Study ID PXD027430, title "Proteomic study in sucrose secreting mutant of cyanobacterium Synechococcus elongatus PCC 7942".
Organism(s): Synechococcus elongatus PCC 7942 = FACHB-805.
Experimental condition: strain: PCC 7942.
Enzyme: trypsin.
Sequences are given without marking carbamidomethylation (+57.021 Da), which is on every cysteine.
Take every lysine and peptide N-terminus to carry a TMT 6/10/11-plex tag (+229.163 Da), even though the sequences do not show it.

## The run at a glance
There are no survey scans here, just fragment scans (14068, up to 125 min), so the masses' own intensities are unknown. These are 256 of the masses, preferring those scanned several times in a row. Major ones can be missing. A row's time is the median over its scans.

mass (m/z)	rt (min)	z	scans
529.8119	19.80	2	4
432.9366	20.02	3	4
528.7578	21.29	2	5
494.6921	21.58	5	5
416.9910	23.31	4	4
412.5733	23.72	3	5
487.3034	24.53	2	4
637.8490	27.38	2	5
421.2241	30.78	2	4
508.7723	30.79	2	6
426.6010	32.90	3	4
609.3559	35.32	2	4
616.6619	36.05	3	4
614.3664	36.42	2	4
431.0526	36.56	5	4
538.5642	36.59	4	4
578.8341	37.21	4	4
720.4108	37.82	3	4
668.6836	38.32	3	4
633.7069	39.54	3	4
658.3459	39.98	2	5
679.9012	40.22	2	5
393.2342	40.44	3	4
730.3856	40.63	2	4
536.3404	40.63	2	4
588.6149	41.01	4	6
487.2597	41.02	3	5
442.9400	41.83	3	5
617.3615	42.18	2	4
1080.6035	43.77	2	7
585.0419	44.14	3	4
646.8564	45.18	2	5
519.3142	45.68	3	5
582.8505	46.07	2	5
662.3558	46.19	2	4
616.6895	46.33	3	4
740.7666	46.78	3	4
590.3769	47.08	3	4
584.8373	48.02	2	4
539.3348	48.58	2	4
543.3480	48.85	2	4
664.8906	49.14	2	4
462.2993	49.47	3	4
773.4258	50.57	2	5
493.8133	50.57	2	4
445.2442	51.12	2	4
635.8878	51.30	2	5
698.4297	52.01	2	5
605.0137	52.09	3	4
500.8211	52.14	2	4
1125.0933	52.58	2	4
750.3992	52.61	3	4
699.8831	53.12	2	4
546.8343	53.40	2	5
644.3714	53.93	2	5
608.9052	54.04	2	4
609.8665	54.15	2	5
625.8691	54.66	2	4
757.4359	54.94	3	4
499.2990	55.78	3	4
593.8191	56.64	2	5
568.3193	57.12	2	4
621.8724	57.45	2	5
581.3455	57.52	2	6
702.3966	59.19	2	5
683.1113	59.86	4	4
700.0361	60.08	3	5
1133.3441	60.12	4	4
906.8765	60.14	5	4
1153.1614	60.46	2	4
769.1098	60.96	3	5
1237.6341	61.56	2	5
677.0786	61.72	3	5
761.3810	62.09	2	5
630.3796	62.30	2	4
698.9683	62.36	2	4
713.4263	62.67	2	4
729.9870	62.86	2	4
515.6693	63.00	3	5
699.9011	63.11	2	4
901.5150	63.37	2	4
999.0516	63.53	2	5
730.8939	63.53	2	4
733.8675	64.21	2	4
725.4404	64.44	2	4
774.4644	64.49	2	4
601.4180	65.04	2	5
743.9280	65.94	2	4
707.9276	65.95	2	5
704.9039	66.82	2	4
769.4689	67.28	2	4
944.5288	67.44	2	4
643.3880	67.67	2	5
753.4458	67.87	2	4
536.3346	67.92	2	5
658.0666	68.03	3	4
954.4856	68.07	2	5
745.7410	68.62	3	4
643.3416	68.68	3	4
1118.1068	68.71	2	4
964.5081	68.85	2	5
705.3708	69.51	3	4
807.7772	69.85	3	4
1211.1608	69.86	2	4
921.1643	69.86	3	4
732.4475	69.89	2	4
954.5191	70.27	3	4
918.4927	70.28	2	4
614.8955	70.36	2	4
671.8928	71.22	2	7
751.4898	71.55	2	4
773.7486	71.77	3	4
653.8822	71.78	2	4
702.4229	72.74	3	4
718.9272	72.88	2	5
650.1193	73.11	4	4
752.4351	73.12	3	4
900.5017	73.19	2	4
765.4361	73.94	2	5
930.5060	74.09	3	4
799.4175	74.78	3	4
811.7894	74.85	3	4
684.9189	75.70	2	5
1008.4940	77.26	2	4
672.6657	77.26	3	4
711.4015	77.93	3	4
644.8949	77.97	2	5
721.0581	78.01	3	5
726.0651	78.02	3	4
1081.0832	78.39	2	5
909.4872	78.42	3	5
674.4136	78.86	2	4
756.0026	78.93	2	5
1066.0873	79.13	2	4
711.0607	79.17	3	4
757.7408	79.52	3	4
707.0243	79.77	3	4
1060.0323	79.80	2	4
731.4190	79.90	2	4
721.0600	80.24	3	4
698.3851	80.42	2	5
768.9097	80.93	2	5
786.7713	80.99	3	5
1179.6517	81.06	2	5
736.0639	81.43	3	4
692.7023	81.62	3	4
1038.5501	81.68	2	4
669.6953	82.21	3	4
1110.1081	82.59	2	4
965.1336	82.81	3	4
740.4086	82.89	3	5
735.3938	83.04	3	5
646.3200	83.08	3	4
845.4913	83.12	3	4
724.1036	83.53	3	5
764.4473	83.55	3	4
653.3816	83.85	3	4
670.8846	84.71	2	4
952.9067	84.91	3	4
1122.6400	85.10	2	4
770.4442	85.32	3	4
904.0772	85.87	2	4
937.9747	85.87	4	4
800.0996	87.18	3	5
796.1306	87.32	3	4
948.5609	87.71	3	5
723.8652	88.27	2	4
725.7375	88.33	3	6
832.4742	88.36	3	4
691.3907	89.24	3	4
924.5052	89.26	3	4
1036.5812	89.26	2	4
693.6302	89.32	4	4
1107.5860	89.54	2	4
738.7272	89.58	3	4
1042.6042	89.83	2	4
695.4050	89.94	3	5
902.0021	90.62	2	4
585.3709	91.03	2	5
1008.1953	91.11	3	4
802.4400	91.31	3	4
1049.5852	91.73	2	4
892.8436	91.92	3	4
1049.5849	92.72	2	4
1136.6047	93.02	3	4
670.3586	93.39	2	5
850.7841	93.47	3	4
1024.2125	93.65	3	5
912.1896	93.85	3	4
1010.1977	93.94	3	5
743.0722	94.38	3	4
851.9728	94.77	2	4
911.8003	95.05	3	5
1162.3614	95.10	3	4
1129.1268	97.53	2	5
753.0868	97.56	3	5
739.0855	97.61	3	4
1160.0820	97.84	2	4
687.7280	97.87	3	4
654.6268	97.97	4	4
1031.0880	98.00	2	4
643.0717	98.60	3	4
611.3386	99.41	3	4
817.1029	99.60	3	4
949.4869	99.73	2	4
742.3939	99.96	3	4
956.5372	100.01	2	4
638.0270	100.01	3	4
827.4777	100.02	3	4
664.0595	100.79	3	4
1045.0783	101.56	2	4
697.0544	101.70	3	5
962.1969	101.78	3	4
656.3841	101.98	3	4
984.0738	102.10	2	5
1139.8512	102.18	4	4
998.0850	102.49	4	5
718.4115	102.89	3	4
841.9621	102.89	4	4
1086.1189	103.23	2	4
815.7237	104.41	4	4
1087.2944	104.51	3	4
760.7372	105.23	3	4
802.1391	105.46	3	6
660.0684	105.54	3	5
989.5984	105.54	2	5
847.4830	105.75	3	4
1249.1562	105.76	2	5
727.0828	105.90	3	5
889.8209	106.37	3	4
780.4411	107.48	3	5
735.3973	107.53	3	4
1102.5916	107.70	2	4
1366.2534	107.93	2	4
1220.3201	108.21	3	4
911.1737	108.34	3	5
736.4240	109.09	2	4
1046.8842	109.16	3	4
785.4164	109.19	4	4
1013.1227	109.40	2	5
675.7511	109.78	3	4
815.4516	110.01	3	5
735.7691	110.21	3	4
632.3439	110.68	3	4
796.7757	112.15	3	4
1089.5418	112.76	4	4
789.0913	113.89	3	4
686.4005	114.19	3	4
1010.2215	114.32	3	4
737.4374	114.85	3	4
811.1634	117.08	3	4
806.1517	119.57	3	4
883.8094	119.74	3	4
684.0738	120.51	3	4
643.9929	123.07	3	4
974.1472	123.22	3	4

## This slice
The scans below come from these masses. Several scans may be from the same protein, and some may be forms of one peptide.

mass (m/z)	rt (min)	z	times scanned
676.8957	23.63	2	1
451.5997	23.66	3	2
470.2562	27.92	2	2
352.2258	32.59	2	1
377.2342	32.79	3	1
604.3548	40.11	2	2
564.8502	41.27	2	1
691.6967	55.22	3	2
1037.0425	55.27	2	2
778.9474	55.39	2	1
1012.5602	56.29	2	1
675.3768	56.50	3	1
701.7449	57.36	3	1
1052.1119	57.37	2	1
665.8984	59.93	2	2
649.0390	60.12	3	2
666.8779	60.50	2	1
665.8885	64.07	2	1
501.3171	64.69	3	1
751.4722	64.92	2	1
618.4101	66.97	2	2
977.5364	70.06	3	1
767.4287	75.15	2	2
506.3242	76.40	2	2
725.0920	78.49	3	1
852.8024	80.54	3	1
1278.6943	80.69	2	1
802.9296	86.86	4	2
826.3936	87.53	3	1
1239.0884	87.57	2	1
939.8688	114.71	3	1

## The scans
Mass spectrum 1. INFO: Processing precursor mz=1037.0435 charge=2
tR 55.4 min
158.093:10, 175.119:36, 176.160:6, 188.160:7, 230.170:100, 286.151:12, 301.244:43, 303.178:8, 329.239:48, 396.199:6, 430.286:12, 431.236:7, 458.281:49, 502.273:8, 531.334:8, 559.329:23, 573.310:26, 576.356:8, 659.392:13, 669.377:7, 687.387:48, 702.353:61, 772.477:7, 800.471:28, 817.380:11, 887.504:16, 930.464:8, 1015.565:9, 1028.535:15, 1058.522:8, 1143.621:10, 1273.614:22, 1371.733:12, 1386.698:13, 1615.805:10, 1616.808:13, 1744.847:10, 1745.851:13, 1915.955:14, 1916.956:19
Putative peptide: VETQLSQQLDEAAQQR
Certainty: 99%
Ions assigned: 158.09 = y1-NH3; 175.12 = y1; 230.17 = cleaved tag; 286.15 = y2-NH3; 301.24 = a1; 303.18 = y2; 329.24 = b1; 430.29 = a2; 431.24 = y3; 458.28 = b2; 502.27 = y4; 531.33 = a3; 559.33 = b3; 573.31 = y5; 659.39 = a4; 669.38 = b4-H2O; 687.39 = b4; 702.35 = y6; 772.48 = a5; 800.47 = b5; 817.38 = y7; 887.50 = b6; 930.46 = y8; 1015.57 = b7; 1028.54 = prec-NH3++; 1058.52 = y9; 1143.62 = b8; 1273.61 = y11; 1371.73 = b10; 1386.70 = y12; 1615.81 = y14; 1616.81 = y14 13C; 1744.85 = y15; 1745.85 = y15 13C

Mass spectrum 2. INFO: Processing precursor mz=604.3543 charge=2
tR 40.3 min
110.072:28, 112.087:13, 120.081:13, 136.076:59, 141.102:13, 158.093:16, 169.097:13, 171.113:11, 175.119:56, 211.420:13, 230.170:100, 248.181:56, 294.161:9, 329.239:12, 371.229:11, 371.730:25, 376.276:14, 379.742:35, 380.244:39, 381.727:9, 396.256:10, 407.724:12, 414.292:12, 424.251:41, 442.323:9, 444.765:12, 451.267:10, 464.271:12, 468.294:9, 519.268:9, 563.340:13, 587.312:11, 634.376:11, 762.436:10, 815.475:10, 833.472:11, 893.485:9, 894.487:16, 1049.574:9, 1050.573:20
Putative peptide: YAVAQALSR
Certainty: 99%
Ions assigned: 112.09 = imm(R-NH3); 136.08 = imm(Y); 158.09 = y1-NH3; 175.12 = y1; 230.17 = cleaved tag; 464.27 = b2; 563.34 = b3; 634.38 = b4; 762.44 = b5; 815.48 = y8; 833.47 = b6

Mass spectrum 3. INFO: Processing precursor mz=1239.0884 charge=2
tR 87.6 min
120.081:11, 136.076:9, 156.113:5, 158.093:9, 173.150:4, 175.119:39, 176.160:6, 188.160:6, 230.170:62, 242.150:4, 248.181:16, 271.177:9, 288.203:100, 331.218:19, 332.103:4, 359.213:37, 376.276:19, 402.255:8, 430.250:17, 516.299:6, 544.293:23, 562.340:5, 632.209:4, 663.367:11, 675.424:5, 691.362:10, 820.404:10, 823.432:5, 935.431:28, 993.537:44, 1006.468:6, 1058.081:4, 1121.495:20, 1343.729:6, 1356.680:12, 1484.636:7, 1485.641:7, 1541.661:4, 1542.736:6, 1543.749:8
Putative peptide: EANFEDADFTDGIAYVSDLR
Certainty: 99%
Ions assigned: 120.08 = imm(F); 136.08 = imm(Y); 158.09 = y1-NH3; 175.12 = y1; 230.17 = cleaved tag; 242.15 = GIA internal; 271.18 = y2-NH3; 288.20 = y2; 331.22 = a1; 359.21 = b1; 402.26 = a2; 430.25 = b2; 516.30 = a3; 544.29 = b3; 663.37 = a4; 691.36 = b4; 820.40 = b5; 823.43 = y7; 935.43 = b6; 993.54 = y9; 1006.47 = b7; 1121.50 = b8; 1356.68 = y12; 1484.64 = b11; 1485.64 = b11 13C; 1541.66 = b12; 1542.74 = y14; 1543.75 = y14 13C

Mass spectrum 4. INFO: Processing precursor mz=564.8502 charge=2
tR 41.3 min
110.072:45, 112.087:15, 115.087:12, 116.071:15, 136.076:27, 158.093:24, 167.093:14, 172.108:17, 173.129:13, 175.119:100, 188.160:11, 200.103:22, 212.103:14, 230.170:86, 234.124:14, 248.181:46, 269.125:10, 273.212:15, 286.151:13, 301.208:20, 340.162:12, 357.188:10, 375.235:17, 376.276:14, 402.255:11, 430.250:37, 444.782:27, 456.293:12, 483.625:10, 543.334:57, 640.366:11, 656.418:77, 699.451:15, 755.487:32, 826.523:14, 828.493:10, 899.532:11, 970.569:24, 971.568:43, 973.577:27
Putative peptide: AELLVAQR
Certainty: 99%
Ions assigned: 112.09 = imm(R-NH3); 158.09 = y1-NH3; 172.11 = AQ-CO internal; 175.12 = y1; 200.10 = AQ internal; 230.17 = cleaved tag; 273.21 = a1; 286.15 = y2-NH3; 301.21 = b1; 357.19 = y3-NH3; 402.26 = a2; 430.25 = b2; 543.33 = b3; 656.42 = b4; 699.45 = y6; 755.49 = b5; 826.52 = b6; 828.49 = y7

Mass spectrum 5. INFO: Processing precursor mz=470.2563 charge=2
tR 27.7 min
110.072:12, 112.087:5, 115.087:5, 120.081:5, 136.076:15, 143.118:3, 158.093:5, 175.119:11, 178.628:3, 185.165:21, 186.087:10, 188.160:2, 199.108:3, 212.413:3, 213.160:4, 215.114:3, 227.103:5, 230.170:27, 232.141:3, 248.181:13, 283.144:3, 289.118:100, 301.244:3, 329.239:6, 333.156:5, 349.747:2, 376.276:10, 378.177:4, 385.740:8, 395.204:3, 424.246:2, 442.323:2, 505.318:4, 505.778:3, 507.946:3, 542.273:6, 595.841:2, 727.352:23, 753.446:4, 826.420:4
Putative peptide: no peptide assigned

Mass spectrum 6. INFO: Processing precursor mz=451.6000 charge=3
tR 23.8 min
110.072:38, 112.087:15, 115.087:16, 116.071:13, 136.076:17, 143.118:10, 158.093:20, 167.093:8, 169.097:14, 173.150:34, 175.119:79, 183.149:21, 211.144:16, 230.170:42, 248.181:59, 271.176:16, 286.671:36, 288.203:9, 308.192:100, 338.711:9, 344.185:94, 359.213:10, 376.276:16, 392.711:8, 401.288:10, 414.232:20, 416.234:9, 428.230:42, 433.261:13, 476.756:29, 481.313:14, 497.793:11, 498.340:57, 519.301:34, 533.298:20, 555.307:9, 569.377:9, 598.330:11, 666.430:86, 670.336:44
Putative peptide: EGRDPAPILR
Certainty: 99%
Ions assigned: 112.09 = imm(R-NH3); 158.09 = y1-NH3; 169.10 = PA internal; 175.12 = y1; 183.15 = PI-CO internal; 211.14 = PI internal; 230.17 = cleaved tag; 271.18 = y2-NH3; 286.67 = b3++; 288.20 = y2; 344.19 = b4++; 359.21 = b1; 392.71 = b5++; 401.29 = y3; 416.23 = b2; 428.23 = b6++; 476.76 = b7++; 481.31 = y4-NH3; 497.79 = y9++; 498.34 = y4; 533.30 = b8++; 555.31 = b3-NH3; 569.38 = y5; 666.43 = y6; 670.34 = b4-NH3

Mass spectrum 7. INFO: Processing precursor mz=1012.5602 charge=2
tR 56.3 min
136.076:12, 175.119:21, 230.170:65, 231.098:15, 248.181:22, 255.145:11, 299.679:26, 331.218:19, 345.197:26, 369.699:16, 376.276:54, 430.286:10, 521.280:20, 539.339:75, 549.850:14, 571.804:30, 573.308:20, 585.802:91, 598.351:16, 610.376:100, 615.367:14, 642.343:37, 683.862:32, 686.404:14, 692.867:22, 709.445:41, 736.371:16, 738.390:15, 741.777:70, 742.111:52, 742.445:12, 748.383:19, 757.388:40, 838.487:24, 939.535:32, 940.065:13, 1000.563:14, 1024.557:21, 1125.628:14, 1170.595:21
Putative peptide: TVGQALSNPPANYPLPR
Certainty: 90%
Ions assigned: 136.08 = imm(Y); 175.12 = y1; 230.17 = cleaved tag; 255.15 = y2-NH3; 331.22 = b1; 430.29 = b2; 615.37 = b4; 686.40 = b5; 1000.56 = b8; 1024.56 = y9

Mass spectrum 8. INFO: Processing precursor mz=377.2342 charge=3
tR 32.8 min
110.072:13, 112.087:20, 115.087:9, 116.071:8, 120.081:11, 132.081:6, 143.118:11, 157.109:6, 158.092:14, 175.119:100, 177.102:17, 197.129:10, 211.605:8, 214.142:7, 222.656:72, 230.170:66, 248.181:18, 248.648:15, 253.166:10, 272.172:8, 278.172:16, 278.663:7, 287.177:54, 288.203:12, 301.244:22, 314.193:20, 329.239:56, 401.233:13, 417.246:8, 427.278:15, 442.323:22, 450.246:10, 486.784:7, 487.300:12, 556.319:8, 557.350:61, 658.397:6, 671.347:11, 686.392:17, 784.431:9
Putative peptide: VLDELRR
Certainty: 99%
Ions assigned: 112.09 = imm(R-NH3); 157.11 = y1-H2O; 158.09 = y1-NH3; 175.12 = y1; 214.14 = y3-NH3++; 222.66 = y3++; 230.17 = cleaved tag; 278.17 = y4-H2O++; 278.66 = y4-NH3++; 287.18 = y4++; 301.24 = a1; 314.19 = y2-NH3; 329.24 = b1; 401.23 = y6++; 427.28 = y3-NH3; 442.32 = b2; 556.32 = y4-NH3; 557.35 = b3; 658.40 = a4; 671.35 = y5-NH3; 686.39 = b4; 784.43 = y6-NH3

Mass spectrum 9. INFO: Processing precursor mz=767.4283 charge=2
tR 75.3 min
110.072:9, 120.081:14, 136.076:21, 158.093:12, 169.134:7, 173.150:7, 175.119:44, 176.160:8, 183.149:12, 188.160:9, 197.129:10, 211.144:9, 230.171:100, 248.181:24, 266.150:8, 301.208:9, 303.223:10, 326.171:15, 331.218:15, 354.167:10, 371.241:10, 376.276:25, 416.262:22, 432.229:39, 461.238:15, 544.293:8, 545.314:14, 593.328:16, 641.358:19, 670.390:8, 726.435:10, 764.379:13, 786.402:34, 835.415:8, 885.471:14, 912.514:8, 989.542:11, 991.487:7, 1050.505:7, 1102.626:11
Putative peptide: SDLPFTLDQLR
Certainty: 90%
Ions assigned: 120.08 = imm(F); 158.09 = y1-NH3; 175.12 = y1; 230.17 = cleaved tag; 326.17 = DLP internal; 416.26 = y3; 432.23 = b2; 545.31 = b3; 989.54 = y8; 1102.63 = y9
Looks chimeric with: ANEYGASQIQVLEGLEPVR (3+), giving 371.24 = y3; 544.29 = b3; 670.39 = y6; 764.38 = b5; 835.42 = b6; 912.51 = y8; 1050.51 = b8

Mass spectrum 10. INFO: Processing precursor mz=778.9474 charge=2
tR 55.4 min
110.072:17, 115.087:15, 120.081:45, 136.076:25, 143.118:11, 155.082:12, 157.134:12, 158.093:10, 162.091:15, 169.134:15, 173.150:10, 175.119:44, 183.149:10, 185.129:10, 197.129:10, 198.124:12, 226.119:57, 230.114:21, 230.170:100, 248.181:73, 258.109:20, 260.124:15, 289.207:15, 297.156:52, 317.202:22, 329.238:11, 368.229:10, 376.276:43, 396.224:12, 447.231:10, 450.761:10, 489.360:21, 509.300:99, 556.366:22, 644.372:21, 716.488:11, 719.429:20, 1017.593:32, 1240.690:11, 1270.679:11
Putative peptide: SPITAVDAAVVER
Certainty: 90%
Ions assigned: 158.09 = y1-NH3; 175.12 = y1; 230.17 = cleaved tag; 289.21 = a1; 317.20 = b1; 644.37 = y6; 1240.69 = y12

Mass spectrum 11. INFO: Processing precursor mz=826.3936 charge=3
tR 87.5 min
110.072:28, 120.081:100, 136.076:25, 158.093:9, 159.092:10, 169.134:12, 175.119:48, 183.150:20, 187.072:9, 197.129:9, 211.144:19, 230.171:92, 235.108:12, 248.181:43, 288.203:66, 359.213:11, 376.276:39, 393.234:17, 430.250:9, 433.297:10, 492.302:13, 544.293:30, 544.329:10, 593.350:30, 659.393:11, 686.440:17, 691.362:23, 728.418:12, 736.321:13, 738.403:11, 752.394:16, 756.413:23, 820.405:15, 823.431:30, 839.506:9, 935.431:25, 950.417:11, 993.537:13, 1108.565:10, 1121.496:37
Same neutral mass as scan 3, at another charge and at about the same time. Recurring here: that scan's b4, b5, b6, b8, y1, y2, y7 and y9.
Putative peptide: EANFEDADFTDGIAYVSDLR
Certainty: 99%
Ions assigned: 120.08 = imm(F); 136.08 = imm(Y); 158.09 = y1-NH3; 175.12 = y1; 187.07 = DA internal; 230.17 = cleaved tag; 235.11 = AY internal; 288.20 = y2; 359.21 = b1; 430.25 = b2; 544.29 = b3; 691.36 = b4; 752.39 = y6; 820.41 = b5; 823.43 = y7; 935.43 = b6; 993.54 = y9; 1108.57 = y10; 1121.50 = b8

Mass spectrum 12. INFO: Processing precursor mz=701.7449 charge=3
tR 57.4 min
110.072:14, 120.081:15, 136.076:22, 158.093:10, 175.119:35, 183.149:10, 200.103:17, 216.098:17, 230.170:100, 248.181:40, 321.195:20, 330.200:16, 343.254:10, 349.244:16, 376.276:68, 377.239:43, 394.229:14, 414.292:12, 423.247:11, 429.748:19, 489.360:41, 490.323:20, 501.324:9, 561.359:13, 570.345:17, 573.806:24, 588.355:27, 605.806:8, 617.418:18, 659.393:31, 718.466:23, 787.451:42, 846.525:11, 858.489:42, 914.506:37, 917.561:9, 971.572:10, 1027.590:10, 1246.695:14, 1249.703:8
Putative peptide: LASSAQALSQAQTQLK
Certainty: 99%
Ions assigned: 200.10 = AQ internal; 216.10 = SQ internal; 230.17 = cleaved tag; 343.25 = b1; 376.28 = y1; 414.29 = b2; 489.36 = y2; 501.32 = b3; 570.35 = b4-H2O; 588.36 = b4; 617.42 = y3; 659.39 = b5; 718.47 = y4; 787.45 = b6; 846.53 = y5; 858.49 = b7; 917.56 = y6; 971.57 = b8

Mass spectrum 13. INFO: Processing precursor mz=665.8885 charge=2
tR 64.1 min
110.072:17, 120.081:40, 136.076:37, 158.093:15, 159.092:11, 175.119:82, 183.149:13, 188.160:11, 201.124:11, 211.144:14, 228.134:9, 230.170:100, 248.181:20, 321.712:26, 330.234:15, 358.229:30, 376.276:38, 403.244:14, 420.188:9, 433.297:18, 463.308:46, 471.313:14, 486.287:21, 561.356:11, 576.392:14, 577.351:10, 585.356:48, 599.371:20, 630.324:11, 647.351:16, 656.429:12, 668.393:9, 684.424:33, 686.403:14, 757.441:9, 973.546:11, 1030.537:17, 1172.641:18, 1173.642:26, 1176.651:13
Putative peptide: QLNVPLFDR
Certainty: 99%
Ions assigned: 120.08 = imm(F); 158.09 = y1-NH3; 175.12 = y1; 230.17 = cleaved tag; 330.23 = a1; 358.23 = b1; 420.19 = y3-NH3; 471.31 = b2; 585.36 = b3; 630.32 = y5-NH3; 647.35 = y5; 656.43 = a4; 684.42 = b4; 973.55 = y8
Looks chimeric with: GQALSASADIDYLSK (3+), giving 376.28 = y1; 463.31 = y2; 486.29 = b3; 576.39 = y3; 599.37 = b4; 686.40 = b5; 757.44 = b6; 1030.54 = b9

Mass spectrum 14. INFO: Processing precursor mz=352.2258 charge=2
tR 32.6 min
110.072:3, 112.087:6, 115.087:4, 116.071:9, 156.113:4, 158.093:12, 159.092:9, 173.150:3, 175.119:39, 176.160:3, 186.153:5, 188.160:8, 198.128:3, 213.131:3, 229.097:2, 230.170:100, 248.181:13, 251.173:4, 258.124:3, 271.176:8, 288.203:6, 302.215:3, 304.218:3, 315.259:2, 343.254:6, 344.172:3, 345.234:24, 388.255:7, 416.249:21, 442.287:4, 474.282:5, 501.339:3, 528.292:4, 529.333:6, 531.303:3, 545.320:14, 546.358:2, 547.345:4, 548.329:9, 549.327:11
Putative peptide: none found

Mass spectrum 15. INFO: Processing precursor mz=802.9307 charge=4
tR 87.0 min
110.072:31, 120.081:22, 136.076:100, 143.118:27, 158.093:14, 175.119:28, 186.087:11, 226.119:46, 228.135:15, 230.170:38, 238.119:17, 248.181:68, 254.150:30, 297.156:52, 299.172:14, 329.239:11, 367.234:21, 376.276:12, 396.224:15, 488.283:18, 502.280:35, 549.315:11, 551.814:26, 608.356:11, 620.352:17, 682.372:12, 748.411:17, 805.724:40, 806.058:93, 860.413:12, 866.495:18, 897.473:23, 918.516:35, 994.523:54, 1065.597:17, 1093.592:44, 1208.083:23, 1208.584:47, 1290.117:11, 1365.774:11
Putative peptide: VTHDIAHVITGFGTDPASELGLQAFNLR
Certainty: 90%
Ions assigned: 110.07 = imm(H); 120.08 = imm(F); 158.09 = y1-NH3; 175.12 = y1; 230.17 = cleaved tag; 299.17 = GLQ internal; 329.24 = b1; 502.28 = b7++; 549.32 = y4; 551.81 = b8++; 608.36 = b9++; 620.35 = y5; 682.37 = b4; 748.41 = y6; 866.50 = b6; 897.47 = b15++; 918.52 = y8

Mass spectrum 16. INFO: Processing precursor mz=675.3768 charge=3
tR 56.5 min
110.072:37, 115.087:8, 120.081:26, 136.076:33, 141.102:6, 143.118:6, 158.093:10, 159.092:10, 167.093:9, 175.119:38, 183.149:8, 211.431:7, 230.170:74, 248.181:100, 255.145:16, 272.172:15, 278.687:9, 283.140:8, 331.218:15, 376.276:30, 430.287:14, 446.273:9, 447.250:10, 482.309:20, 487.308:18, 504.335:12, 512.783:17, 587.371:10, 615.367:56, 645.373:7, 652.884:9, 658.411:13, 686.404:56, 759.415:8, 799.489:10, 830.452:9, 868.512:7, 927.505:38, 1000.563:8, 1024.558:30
The same neutral mass as scan 7, at another charge and at about the same time. Shared peaks include scan 7's b1, b2, b4, b5, b8, y1 and y9.
Putative peptide: TVGQALSNPPANYPLPR
Certainty: 99%
Ions assigned: 136.08 = imm(Y); 158.09 = y1-NH3; 175.12 = y1; 230.17 = cleaved tag; 255.15 = y2-NH3; 272.17 = y2; 283.14 = PAN internal; 331.22 = b1; 430.29 = b2; 482.31 = y4; 487.31 = b3; 512.78 = y9++; 587.37 = a4; 615.37 = b4; 645.37 = y5; 658.41 = a5; 686.40 = b5; 759.42 = y6; 799.49 = b6; 830.45 = y7; 868.51 = b7-H2O; 927.51 = y8; 1000.56 = b8; 1024.56 = y9

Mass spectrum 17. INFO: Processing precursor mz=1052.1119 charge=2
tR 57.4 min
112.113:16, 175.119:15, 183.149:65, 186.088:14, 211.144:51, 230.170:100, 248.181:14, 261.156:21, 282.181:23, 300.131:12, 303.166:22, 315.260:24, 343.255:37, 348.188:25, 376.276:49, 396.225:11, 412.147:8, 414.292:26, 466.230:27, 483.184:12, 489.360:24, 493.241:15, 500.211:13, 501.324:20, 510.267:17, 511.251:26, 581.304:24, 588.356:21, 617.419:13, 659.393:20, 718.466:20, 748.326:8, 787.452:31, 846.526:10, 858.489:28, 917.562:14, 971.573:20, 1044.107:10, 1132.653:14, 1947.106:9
The same neutral mass as scan 12, in a different charge state and at about the same time. Shared peaks include scan 12's b7, b8, y1, y2, y3, y4, y5 and y6.
Putative peptide: LASSAQALSQAQTQLK
Certainty: 99%
Ions assigned: 230.17 = cleaved tag; 315.26 = a1; 343.26 = b1; 376.28 = y1; 414.29 = b2; 489.36 = y2; 501.32 = b3; 588.36 = b4; 617.42 = y3; 659.39 = b5; 718.47 = y4; 787.45 = b6; 846.53 = y5; 858.49 = b7; 917.56 = y6; 971.57 = b8; 1132.65 = y8

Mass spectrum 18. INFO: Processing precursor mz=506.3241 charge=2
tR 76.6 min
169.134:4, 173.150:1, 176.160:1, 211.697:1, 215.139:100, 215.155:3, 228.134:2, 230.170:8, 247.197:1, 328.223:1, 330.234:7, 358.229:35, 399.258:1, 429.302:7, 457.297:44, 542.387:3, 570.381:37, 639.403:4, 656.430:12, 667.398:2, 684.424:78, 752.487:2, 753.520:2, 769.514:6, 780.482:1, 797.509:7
Putative peptide: QVLNLPV
Certainty: 99%
Ions assigned: 215.14 = y2; 228.13 = LN internal; 230.17 = cleaved tag; 328.22 = y3; 330.23 = a1; 358.23 = b1; 429.30 = a2; 457.30 = b2; 542.39 = a3; 570.38 = b3; 656.43 = a4; 667.40 = b4-NH3; 684.42 = b4; 769.51 = a5; 780.48 = b5-NH3; 797.51 = b5

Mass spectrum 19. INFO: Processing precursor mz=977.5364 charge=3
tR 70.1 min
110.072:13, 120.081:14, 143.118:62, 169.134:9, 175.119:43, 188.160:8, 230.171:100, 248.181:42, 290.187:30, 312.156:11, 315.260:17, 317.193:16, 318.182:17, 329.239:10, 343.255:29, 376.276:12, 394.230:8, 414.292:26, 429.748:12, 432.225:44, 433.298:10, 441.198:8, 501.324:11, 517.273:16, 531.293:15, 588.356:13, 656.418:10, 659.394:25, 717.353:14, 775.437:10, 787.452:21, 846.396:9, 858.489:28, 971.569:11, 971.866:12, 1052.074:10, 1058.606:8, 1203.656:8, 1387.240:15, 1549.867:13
Relative to scan 12, the neutral mass is about 827.37 Da heavier. Shared peaks include that scan's b1, b2, b3, b4, b5, b6, b7 and b8. Moved by the same mass: scan 12's y1 to 1203.66 (y9 here).
Putative peptide: LASSAQALSQAQTQLKEAEAEAAR
Certainty: 99%
Ions assigned: 175.12 = y1; 230.17 = cleaved tag; 315.26 = a1; 317.19 = y3; 343.26 = b1; 414.29 = b2; 501.32 = b3; 517.27 = y5; 588.36 = b4; 659.39 = b5; 717.35 = y7; 787.45 = b6; 846.40 = y8; 858.49 = b7; 971.57 = b8; 971.87 = prec-NH3+++; 1058.61 = b9; 1203.66 = y9

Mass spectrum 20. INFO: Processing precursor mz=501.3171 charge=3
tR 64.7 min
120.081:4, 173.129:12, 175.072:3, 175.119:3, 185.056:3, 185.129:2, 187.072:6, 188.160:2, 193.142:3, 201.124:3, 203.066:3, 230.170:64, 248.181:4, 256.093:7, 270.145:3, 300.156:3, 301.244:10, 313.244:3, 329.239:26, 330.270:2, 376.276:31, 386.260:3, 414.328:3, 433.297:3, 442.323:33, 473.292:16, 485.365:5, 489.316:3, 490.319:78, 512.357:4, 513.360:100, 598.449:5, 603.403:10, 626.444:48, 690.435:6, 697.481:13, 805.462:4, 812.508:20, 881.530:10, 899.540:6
Putative peptide: VIAIADSLNK
Certainty: 99%
Ions assigned: 173.13 = SL-CO internal; 175.07 = DS-CO internal; 185.06 = DS-H2O internal; 185.13 = IA internal; 187.07 = AD internal; 201.12 = SL internal; 203.07 = DS internal; 230.17 = cleaved tag; 300.16 = IAD internal; 301.24 = a1; 329.24 = b1; 376.28 = y1; 414.33 = a2; 442.32 = b2; 473.29 = y2-NH3; 485.37 = a3; 490.32 = y2; 513.36 = b3; 598.45 = a4; 603.40 = y3; 626.44 = b4; 690.44 = y4; 697.48 = b5; 805.46 = y5; 812.51 = b6; 881.53 = b7-H2O; 899.54 = b7

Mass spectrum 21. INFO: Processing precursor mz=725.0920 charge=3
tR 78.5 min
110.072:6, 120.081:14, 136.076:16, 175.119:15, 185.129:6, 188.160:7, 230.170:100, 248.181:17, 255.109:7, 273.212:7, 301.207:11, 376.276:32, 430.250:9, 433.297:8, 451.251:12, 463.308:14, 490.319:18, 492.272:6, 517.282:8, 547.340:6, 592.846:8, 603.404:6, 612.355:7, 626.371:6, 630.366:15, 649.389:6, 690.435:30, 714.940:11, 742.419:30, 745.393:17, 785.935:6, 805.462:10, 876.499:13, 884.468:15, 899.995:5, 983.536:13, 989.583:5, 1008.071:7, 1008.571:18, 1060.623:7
Compared with scan 20, this peptide measures about 671.32 Da heavier. Shared peaks include that scan's y1, y2, y3, y4 and y5.
Putative peptide: AESLDRVIAIADSLNK
Certainty: 99%
Ions assigned: 185.13 = IA internal; 230.17 = cleaved tag; 273.21 = a1; 301.21 = b1; 376.28 = y1; 430.25 = b2; 451.25 = b6++; 490.32 = y2; 492.27 = b7-NH3++; 517.28 = b3; 592.85 = b9++; 603.40 = y3; 612.36 = b4-H2O; 630.37 = b4; 649.39 = b10++; 690.44 = y4; 714.94 = y11++; 742.42 = b12++; 745.39 = b5; 785.94 = b13++; 805.46 = y5; 876.50 = y6; 884.47 = b6-NH3; 983.54 = b7-NH3; 989.58 = y7; 1060.62 = y8

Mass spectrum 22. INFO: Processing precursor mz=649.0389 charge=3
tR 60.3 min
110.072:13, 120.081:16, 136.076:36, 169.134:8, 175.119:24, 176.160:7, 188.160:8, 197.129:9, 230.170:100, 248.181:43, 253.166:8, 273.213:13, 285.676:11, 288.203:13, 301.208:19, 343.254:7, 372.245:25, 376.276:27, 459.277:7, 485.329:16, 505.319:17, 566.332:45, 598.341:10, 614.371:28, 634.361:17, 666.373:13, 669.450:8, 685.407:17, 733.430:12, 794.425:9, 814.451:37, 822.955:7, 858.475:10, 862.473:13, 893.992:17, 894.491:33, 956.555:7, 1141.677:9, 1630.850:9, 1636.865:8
Putative peptide: AAIEAEIREVEEK
Certainty: 99%
Ions assigned: 230.17 = cleaved tag; 253.17 = y2++; 273.21 = a1; 301.21 = b1; 372.25 = b2; 376.28 = y1; 485.33 = b3; 505.32 = y2; 566.33 = y7++; 614.37 = b4; 634.36 = y3; 666.37 = y9++; 685.41 = b5; 733.43 = y4; 814.45 = b6; 822.96 = y12++; 862.47 = y5

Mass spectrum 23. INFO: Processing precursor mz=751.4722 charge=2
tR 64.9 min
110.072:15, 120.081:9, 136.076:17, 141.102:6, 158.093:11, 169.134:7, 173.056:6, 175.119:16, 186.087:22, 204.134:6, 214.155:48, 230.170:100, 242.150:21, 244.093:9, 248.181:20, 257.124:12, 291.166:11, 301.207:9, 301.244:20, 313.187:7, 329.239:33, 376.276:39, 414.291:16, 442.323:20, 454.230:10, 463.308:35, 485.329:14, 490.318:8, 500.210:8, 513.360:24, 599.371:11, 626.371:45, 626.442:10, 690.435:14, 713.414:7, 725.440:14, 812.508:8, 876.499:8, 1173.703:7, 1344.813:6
The same neutral mass as scan 20, in a different charge state and at about the same time. The peaks in common include scan 20's b1, b2, b3, b4, b6, y1, y2 and y4.
Putative peptide: VIAIADSLNK
Certainty: 99%
Ions assigned: 230.17 = cleaved tag; 301.24 = a1; 329.24 = b1; 376.28 = y1; 442.32 = b2; 490.32 = y2; 513.36 = b3; 626.44 = b4; 690.44 = y4; 812.51 = b6; 876.50 = y6; 1173.70 = y9

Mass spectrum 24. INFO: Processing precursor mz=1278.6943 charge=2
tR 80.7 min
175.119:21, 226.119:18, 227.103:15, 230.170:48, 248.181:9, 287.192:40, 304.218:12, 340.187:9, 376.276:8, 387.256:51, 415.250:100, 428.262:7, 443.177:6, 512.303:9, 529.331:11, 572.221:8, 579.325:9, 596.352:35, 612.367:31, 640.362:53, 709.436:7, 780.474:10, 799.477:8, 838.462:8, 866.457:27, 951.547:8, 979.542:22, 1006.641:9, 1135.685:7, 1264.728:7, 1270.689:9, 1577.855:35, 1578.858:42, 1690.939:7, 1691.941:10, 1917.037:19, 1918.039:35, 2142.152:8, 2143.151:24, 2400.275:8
Putative peptide: GQPQPELPSEEELLALPAGPVR
Certainty: 99%
Ions assigned: 175.12 = y1; 226.12 = QP internal; 227.10 = PE internal; 230.17 = cleaved tag; 287.19 = b1; 340.19 = PEL internal; 387.26 = a2; 415.25 = b2; 428.26 = y4; 443.18 = PSEE internal; 512.30 = b3; 572.22 = PSEEE internal; 579.33 = y6-NH3; 596.35 = y6; 612.37 = a4; 640.36 = b4; 709.44 = y7; 780.47 = y8; 838.46 = a6; 866.46 = b6; 951.55 = a7; 979.54 = b7; 1006.64 = y10; 1135.69 = y11; 1264.73 = y12; 1577.86 = y15; 1578.86 = y15 13C; 1690.94 = y16; 1691.94 = y16 13C; 1917.04 = y18; 1918.04 = y18 13C; 2142.15 = y20

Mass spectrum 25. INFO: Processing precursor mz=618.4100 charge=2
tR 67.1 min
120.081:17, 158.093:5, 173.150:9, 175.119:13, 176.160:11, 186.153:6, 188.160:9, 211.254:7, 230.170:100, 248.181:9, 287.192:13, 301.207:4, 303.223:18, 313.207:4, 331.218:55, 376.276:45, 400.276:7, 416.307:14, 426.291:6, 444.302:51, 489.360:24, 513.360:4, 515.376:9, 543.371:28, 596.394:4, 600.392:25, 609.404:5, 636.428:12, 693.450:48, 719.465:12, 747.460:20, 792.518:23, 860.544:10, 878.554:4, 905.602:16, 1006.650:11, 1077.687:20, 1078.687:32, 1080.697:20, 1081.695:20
Putative peptide: TLVGFLK
Certainty: 99%
Ions assigned: 120.08 = imm(F); 230.17 = cleaved tag; 303.22 = a1; 331.22 = b1; 376.28 = y1; 416.31 = a2; 426.29 = b2-H2O; 444.30 = b2; 489.36 = y2; 515.38 = a3; 543.37 = b3; 600.39 = b4; 609.40 = prec-H2O++; 636.43 = y3; 693.45 = y4; 719.47 = a5; 747.46 = b5; 792.52 = y5; 860.54 = b6; 905.60 = y6

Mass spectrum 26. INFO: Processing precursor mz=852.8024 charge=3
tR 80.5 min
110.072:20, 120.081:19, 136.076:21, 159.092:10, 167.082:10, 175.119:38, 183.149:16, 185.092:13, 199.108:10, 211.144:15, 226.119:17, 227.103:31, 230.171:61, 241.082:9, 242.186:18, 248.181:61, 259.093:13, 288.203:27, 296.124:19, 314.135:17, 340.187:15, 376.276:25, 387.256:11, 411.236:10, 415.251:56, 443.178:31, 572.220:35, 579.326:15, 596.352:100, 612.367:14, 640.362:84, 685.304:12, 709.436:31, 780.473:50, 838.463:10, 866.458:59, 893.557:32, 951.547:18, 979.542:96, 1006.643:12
Same neutral mass as scan 24, at another charge and at about the same time. The peaks in common include that scan's b4, b6, b7, y1, y6, y7, y8 and y10.
Putative peptide: GQPQPELPSEEELLALPAGPVR
Certainty: 90%
Ions assigned: 167.08 = PS-H2O internal; 175.12 = y1; 183.15 = LP-CO internal; 185.09 = PS internal; 199.11 = PE-CO internal; 211.14 = LP internal; 226.12 = QP internal; 227.10 = PE internal; 230.17 = cleaved tag; 241.08 = EE-H2O internal; 259.09 = EE internal; 296.12 = PSE-H2O internal; 314.14 = PSE internal; 340.19 = PEL internal; 387.26 = a2; 411.24 = y4-NH3; 415.25 = b2; 443.18 = PSEE internal; 572.22 = PSEEE internal; 579.33 = y6-NH3; 596.35 = y6; 612.37 = a4; 640.36 = b4; 685.30 = PSEEEL internal; 709.44 = y7; 780.47 = y8; 838.46 = a6; 866.46 = b6; 893.56 = y9; 951.55 = a7; 979.54 = b7; 1006.64 = y10

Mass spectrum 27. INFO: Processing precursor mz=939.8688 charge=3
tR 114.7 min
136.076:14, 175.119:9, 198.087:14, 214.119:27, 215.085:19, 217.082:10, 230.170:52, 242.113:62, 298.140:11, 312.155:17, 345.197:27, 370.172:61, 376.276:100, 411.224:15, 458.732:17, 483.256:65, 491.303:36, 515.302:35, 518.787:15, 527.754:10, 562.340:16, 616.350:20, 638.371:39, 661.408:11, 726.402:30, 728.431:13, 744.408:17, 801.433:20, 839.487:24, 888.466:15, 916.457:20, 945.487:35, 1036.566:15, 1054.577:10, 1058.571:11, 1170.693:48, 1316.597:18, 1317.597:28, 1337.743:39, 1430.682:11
Putative peptide: LYYGIQSVLTLPAELAQPELLTR
Certainty: 90%
Ions assigned: 136.08 = imm(Y); 175.12 = y1; 230.17 = cleaved tag; 726.40 = b4; 728.43 = y6; 839.49 = b5; 1036.57 = b7-H2O; 1054.58 = b7; 1337.74 = y12

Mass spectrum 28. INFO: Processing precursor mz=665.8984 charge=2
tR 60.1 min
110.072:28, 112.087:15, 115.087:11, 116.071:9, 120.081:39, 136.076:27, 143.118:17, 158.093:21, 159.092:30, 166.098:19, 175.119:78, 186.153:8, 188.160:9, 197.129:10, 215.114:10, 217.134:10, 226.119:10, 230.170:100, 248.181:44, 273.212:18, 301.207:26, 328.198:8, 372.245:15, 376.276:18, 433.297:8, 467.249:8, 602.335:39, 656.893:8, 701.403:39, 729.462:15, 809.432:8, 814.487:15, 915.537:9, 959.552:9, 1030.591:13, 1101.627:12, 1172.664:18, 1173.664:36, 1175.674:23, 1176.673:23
Putative peptide: AATEVLTALGR
Certainty: 99%
Ions assigned: 112.09 = imm(R-NH3); 158.09 = y1-NH3; 175.12 = y1; 215.11 = y2-NH3; 230.17 = cleaved tag; 273.21 = a1; 301.21 = b1; 328.20 = y3-NH3; 372.25 = b2; 602.34 = b4; 656.89 = prec-H2O++; 701.40 = b5; 729.46 = y7; 814.49 = b6; 915.54 = b7; 959.55 = y9; 1030.59 = y10

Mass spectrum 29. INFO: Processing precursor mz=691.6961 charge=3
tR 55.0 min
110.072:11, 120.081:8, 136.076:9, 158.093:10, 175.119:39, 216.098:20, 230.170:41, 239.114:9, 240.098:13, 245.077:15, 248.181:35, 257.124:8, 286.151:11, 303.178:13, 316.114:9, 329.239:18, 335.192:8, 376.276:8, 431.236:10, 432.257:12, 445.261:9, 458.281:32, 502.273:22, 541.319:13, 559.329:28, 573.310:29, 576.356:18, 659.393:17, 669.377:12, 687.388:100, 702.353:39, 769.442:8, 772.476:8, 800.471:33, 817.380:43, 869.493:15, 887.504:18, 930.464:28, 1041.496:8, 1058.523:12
Same neutral mass as scan 1, at another charge and at about the same time. The peaks in common include scan 1's y2, y3, y4, y5, y6, y7, y8 and y9.
Putative peptide: VETQLSQQLDEAAQQR
Certainty: 99%
Ions assigned: 158.09 = y1-NH3; 175.12 = y1; 216.10 = SQ internal; 230.17 = cleaved tag; 245.08 = DE internal; 257.12 = QQ internal; 286.15 = y2-NH3; 303.18 = y2; 316.11 = DEA internal; 329.24 = b1; 431.24 = y3; 458.28 = b2; 502.27 = y4; 541.32 = b3-H2O; 559.33 = b3; 573.31 = y5; 659.39 = a4; 669.38 = b4-H2O; 687.39 = b4; 702.35 = y6; 772.48 = a5; 800.47 = b5; 817.38 = y7; 869.49 = b6-H2O; 887.50 = b6; 930.46 = y8; 1041.50 = y9-NH3; 1058.52 = y9

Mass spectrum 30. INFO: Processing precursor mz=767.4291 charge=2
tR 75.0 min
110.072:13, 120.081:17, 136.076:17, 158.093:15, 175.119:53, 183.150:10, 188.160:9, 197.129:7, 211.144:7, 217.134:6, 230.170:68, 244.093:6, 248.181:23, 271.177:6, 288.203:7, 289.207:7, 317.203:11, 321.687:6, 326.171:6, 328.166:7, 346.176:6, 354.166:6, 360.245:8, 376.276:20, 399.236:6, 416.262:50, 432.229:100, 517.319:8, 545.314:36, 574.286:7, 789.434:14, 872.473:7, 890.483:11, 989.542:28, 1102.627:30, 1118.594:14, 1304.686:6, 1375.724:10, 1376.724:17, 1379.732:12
Same precursor as scan 9 and at about the same time. The peaks in common include scan 9's b2, b3, y1, y3, y8 and y9.
Putative peptide: SDLPFTLDQLR
Certainty: 99%
Ions assigned: 120.08 = imm(F); 158.09 = y1-NH3; 175.12 = y1; 183.15 = LP-CO internal; 211.14 = LP internal; 230.17 = cleaved tag; 244.09 = DQ internal; 271.18 = y2-NH3; 288.20 = y2; 289.21 = a1; 317.20 = b1; 326.17 = DLP internal; 328.17 = PFT-H2O internal; 346.18 = PFT internal; 399.24 = y3-NH3; 416.26 = y3; 432.23 = b2; 517.32 = a3; 545.31 = b3; 574.29 = PFTLD internal; 789.43 = b5; 872.47 = b6-H2O; 890.48 = b6; 989.54 = y8; 1102.63 = y9; 1118.59 = b8

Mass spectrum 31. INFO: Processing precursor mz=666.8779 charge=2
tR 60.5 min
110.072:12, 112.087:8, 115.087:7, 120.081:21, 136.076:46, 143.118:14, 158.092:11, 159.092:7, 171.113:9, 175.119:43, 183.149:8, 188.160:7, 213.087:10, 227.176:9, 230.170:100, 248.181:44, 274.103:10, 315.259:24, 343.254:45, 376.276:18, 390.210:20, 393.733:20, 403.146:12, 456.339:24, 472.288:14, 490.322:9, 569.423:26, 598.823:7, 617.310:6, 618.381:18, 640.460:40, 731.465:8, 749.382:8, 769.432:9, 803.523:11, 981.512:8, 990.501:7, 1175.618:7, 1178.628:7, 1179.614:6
Putative peptide: LFQLPDNTR
Certainty: 99%
Ions assigned: 112.09 = imm(R-NH3); 120.08 = imm(F); 158.09 = y1-NH3; 175.12 = y1; 230.17 = cleaved tag; 315.26 = a1; 343.25 = b1; 390.21 = y3; 490.32 = b2; 618.38 = b3; 731.47 = b4; 990.50 = y8
Looks chimeric with: LLLAYPTPDSARPLSR (3+), giving 456.34 = b2; 472.29 = y4; 569.42 = b3; 640.46 = b4; 803.52 = b5

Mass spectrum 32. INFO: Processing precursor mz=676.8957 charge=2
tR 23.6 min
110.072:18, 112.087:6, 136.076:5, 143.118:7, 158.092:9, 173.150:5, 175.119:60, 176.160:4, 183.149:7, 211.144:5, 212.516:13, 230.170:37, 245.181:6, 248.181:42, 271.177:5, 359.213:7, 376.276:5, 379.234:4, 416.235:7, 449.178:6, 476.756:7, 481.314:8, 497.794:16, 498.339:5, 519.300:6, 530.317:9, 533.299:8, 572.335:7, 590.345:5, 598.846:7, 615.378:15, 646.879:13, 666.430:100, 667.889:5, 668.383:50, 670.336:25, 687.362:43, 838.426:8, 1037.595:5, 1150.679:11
The same neutral mass as scan 6, in a different charge state and at about the same time. Recurring here: that scan's b1, b2, b7++, b8++, y1, y4, y6 and y9++.
Putative peptide: EGRDPAPILR
Certainty: 99%
Ions assigned: 112.09 = imm(R-NH3); 158.09 = y1-NH3; 175.12 = y1; 183.15 = PI-CO internal; 211.14 = PI internal; 230.17 = cleaved tag; 271.18 = y2-NH3; 359.21 = b1; 379.23 = PAPI internal; 416.24 = b2; 476.76 = b7++; 481.31 = y4-NH3; 497.79 = y9++; 498.34 = y4; 533.30 = b8++; 572.34 = b3; 666.43 = y6; 667.89 = prec-H2O++; 668.38 = prec-NH3++; 670.34 = b4-NH3; 687.36 = b4; 838.43 = b6-NH3

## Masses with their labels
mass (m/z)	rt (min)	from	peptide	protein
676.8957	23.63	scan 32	EGRDPAPILR	Plastoquinone biosynthesis coenzyme/ Coq4 family protein (Q31RI3)
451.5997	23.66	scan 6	EGRDPAPILR	Plastoquinone biosynthesis coenzyme/ Coq4 family protein (Q31RI3)
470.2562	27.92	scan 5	unlabelled	-
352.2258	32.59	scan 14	unlabelled	-
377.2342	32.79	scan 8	VLDELRR	atpF
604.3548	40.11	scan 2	YAVAQALSR	atpF
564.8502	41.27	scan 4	AELLVAQR	Plastoquinone biosynthesis coenzyme/ Coq4 family protein (Q31RI3)
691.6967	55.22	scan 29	VETQLSQQLDEAAQQR	atpF
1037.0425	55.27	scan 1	VETQLSQQLDEAAQQR	atpF
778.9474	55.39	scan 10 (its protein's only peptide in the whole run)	SPITAVDAAVVER	Secretion protein HlyD (Q31M19) (rests on one peptide)
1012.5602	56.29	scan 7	TVGQALSNPPANYPLPR	DUF2231 domain-containing protein (Q31RT8)
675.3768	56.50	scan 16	TVGQALSNPPANYPLPR	DUF2231 domain-containing protein (Q31RT8)
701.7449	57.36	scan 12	LASSAQALSQAQTQLK	atpF
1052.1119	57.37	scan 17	LASSAQALSQAQTQLK	atpF
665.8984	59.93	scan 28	AATEVLTALGR	Exoribonuclease II (Q31P65)
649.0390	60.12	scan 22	AAIEAEIREVEEK	atpF
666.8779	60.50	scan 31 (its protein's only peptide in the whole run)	LFQLPDNTR	Metallo-beta-lactamase domain-containing protein (Q31PQ2) (rests on one peptide)
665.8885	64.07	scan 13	QLNVPLFDR	rbcR
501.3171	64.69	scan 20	VIAIADSLNK	Plastoquinone biosynthesis coenzyme/ Coq4 family protein (Q31RI3)
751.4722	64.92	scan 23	VIAIADSLNK	Plastoquinone biosynthesis coenzyme/ Coq4 family protein (Q31RI3)
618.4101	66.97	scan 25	TLVGFLK	Plastoquinone biosynthesis coenzyme/ Coq4 family protein (Q31RI3)
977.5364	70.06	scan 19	LASSAQALSQAQTQLKEAEAEAAR	atpF
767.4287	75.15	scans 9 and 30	SDLPFTLDQLR	rbcR
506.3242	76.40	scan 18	QVLNLPV	Plastoquinone biosynthesis coenzyme/ Coq4 family protein (Q31RI3)
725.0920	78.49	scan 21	AESLDRVIAIADSLNK	Plastoquinone biosynthesis coenzyme/ Coq4 family protein (Q31RI3)
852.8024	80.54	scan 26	GQPQPELPSEEELLALPAGPVR	Exoribonuclease II (Q31P65)
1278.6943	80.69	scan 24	GQPQPELPSEEELLALPAGPVR	Exoribonuclease II (Q31P65)
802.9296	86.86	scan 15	VTHDIAHVITGFGTDPASELGLQAFNLR	Plastoquinone biosynthesis coenzyme/ Coq4 family protein (Q31RI3)
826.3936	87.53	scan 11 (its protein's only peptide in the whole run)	EANFEDADFTDGIAYVSDLR	Uncharacterized protein SEM0007 (Q8GJN2) (rests on one peptide)
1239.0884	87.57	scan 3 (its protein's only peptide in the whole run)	EANFEDADFTDGIAYVSDLR	Uncharacterized protein SEM0007 (Q8GJN2) (rests on one peptide)
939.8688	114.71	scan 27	LYYGIQSVLTLPAELAQPELLTR	DUF2231 domain-containing protein (Q31RT8)

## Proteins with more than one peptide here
- Scans 1, 2, 8, 12, 17, 19, 22 and 29: 6 peptides of ATP synthase subunit b (atpF, Q31RF3). These scans cover residues 53-89 and 131-162 of its 171 residues.
- Scans 4, 6, 15, 18, 20, 21, 23, 25 and 32: 7 peptides of Plastoquinone biosynthesis coenzyme/ Coq4 family protein (Synpcc7942_0304, Q31RI3). These scans cover residues 14-20, 24-39, 119-146, 167-176, 188-195 and 209-215 of its 215 residues.
- Scans 7, 16 and 27: 2 peptides of DUF2231 domain-containing protein (Synpcc7942_0199, Q31RT8). These scans cover residues 213-229 and 237-259 of its 308 residues.
- Scans 9, 13 and 30: 2 peptides of A LysR family protein (rbcR, Q99QJ5). These scans cover residues 2-12 and 47-55 of its 329 residues.
- Scans 24, 26 and 28: 2 peptides of Exoribonuclease II (Synpcc7942_1124, Q31P65). These scans cover residues 198-208 and 482-503 of its 670 residues.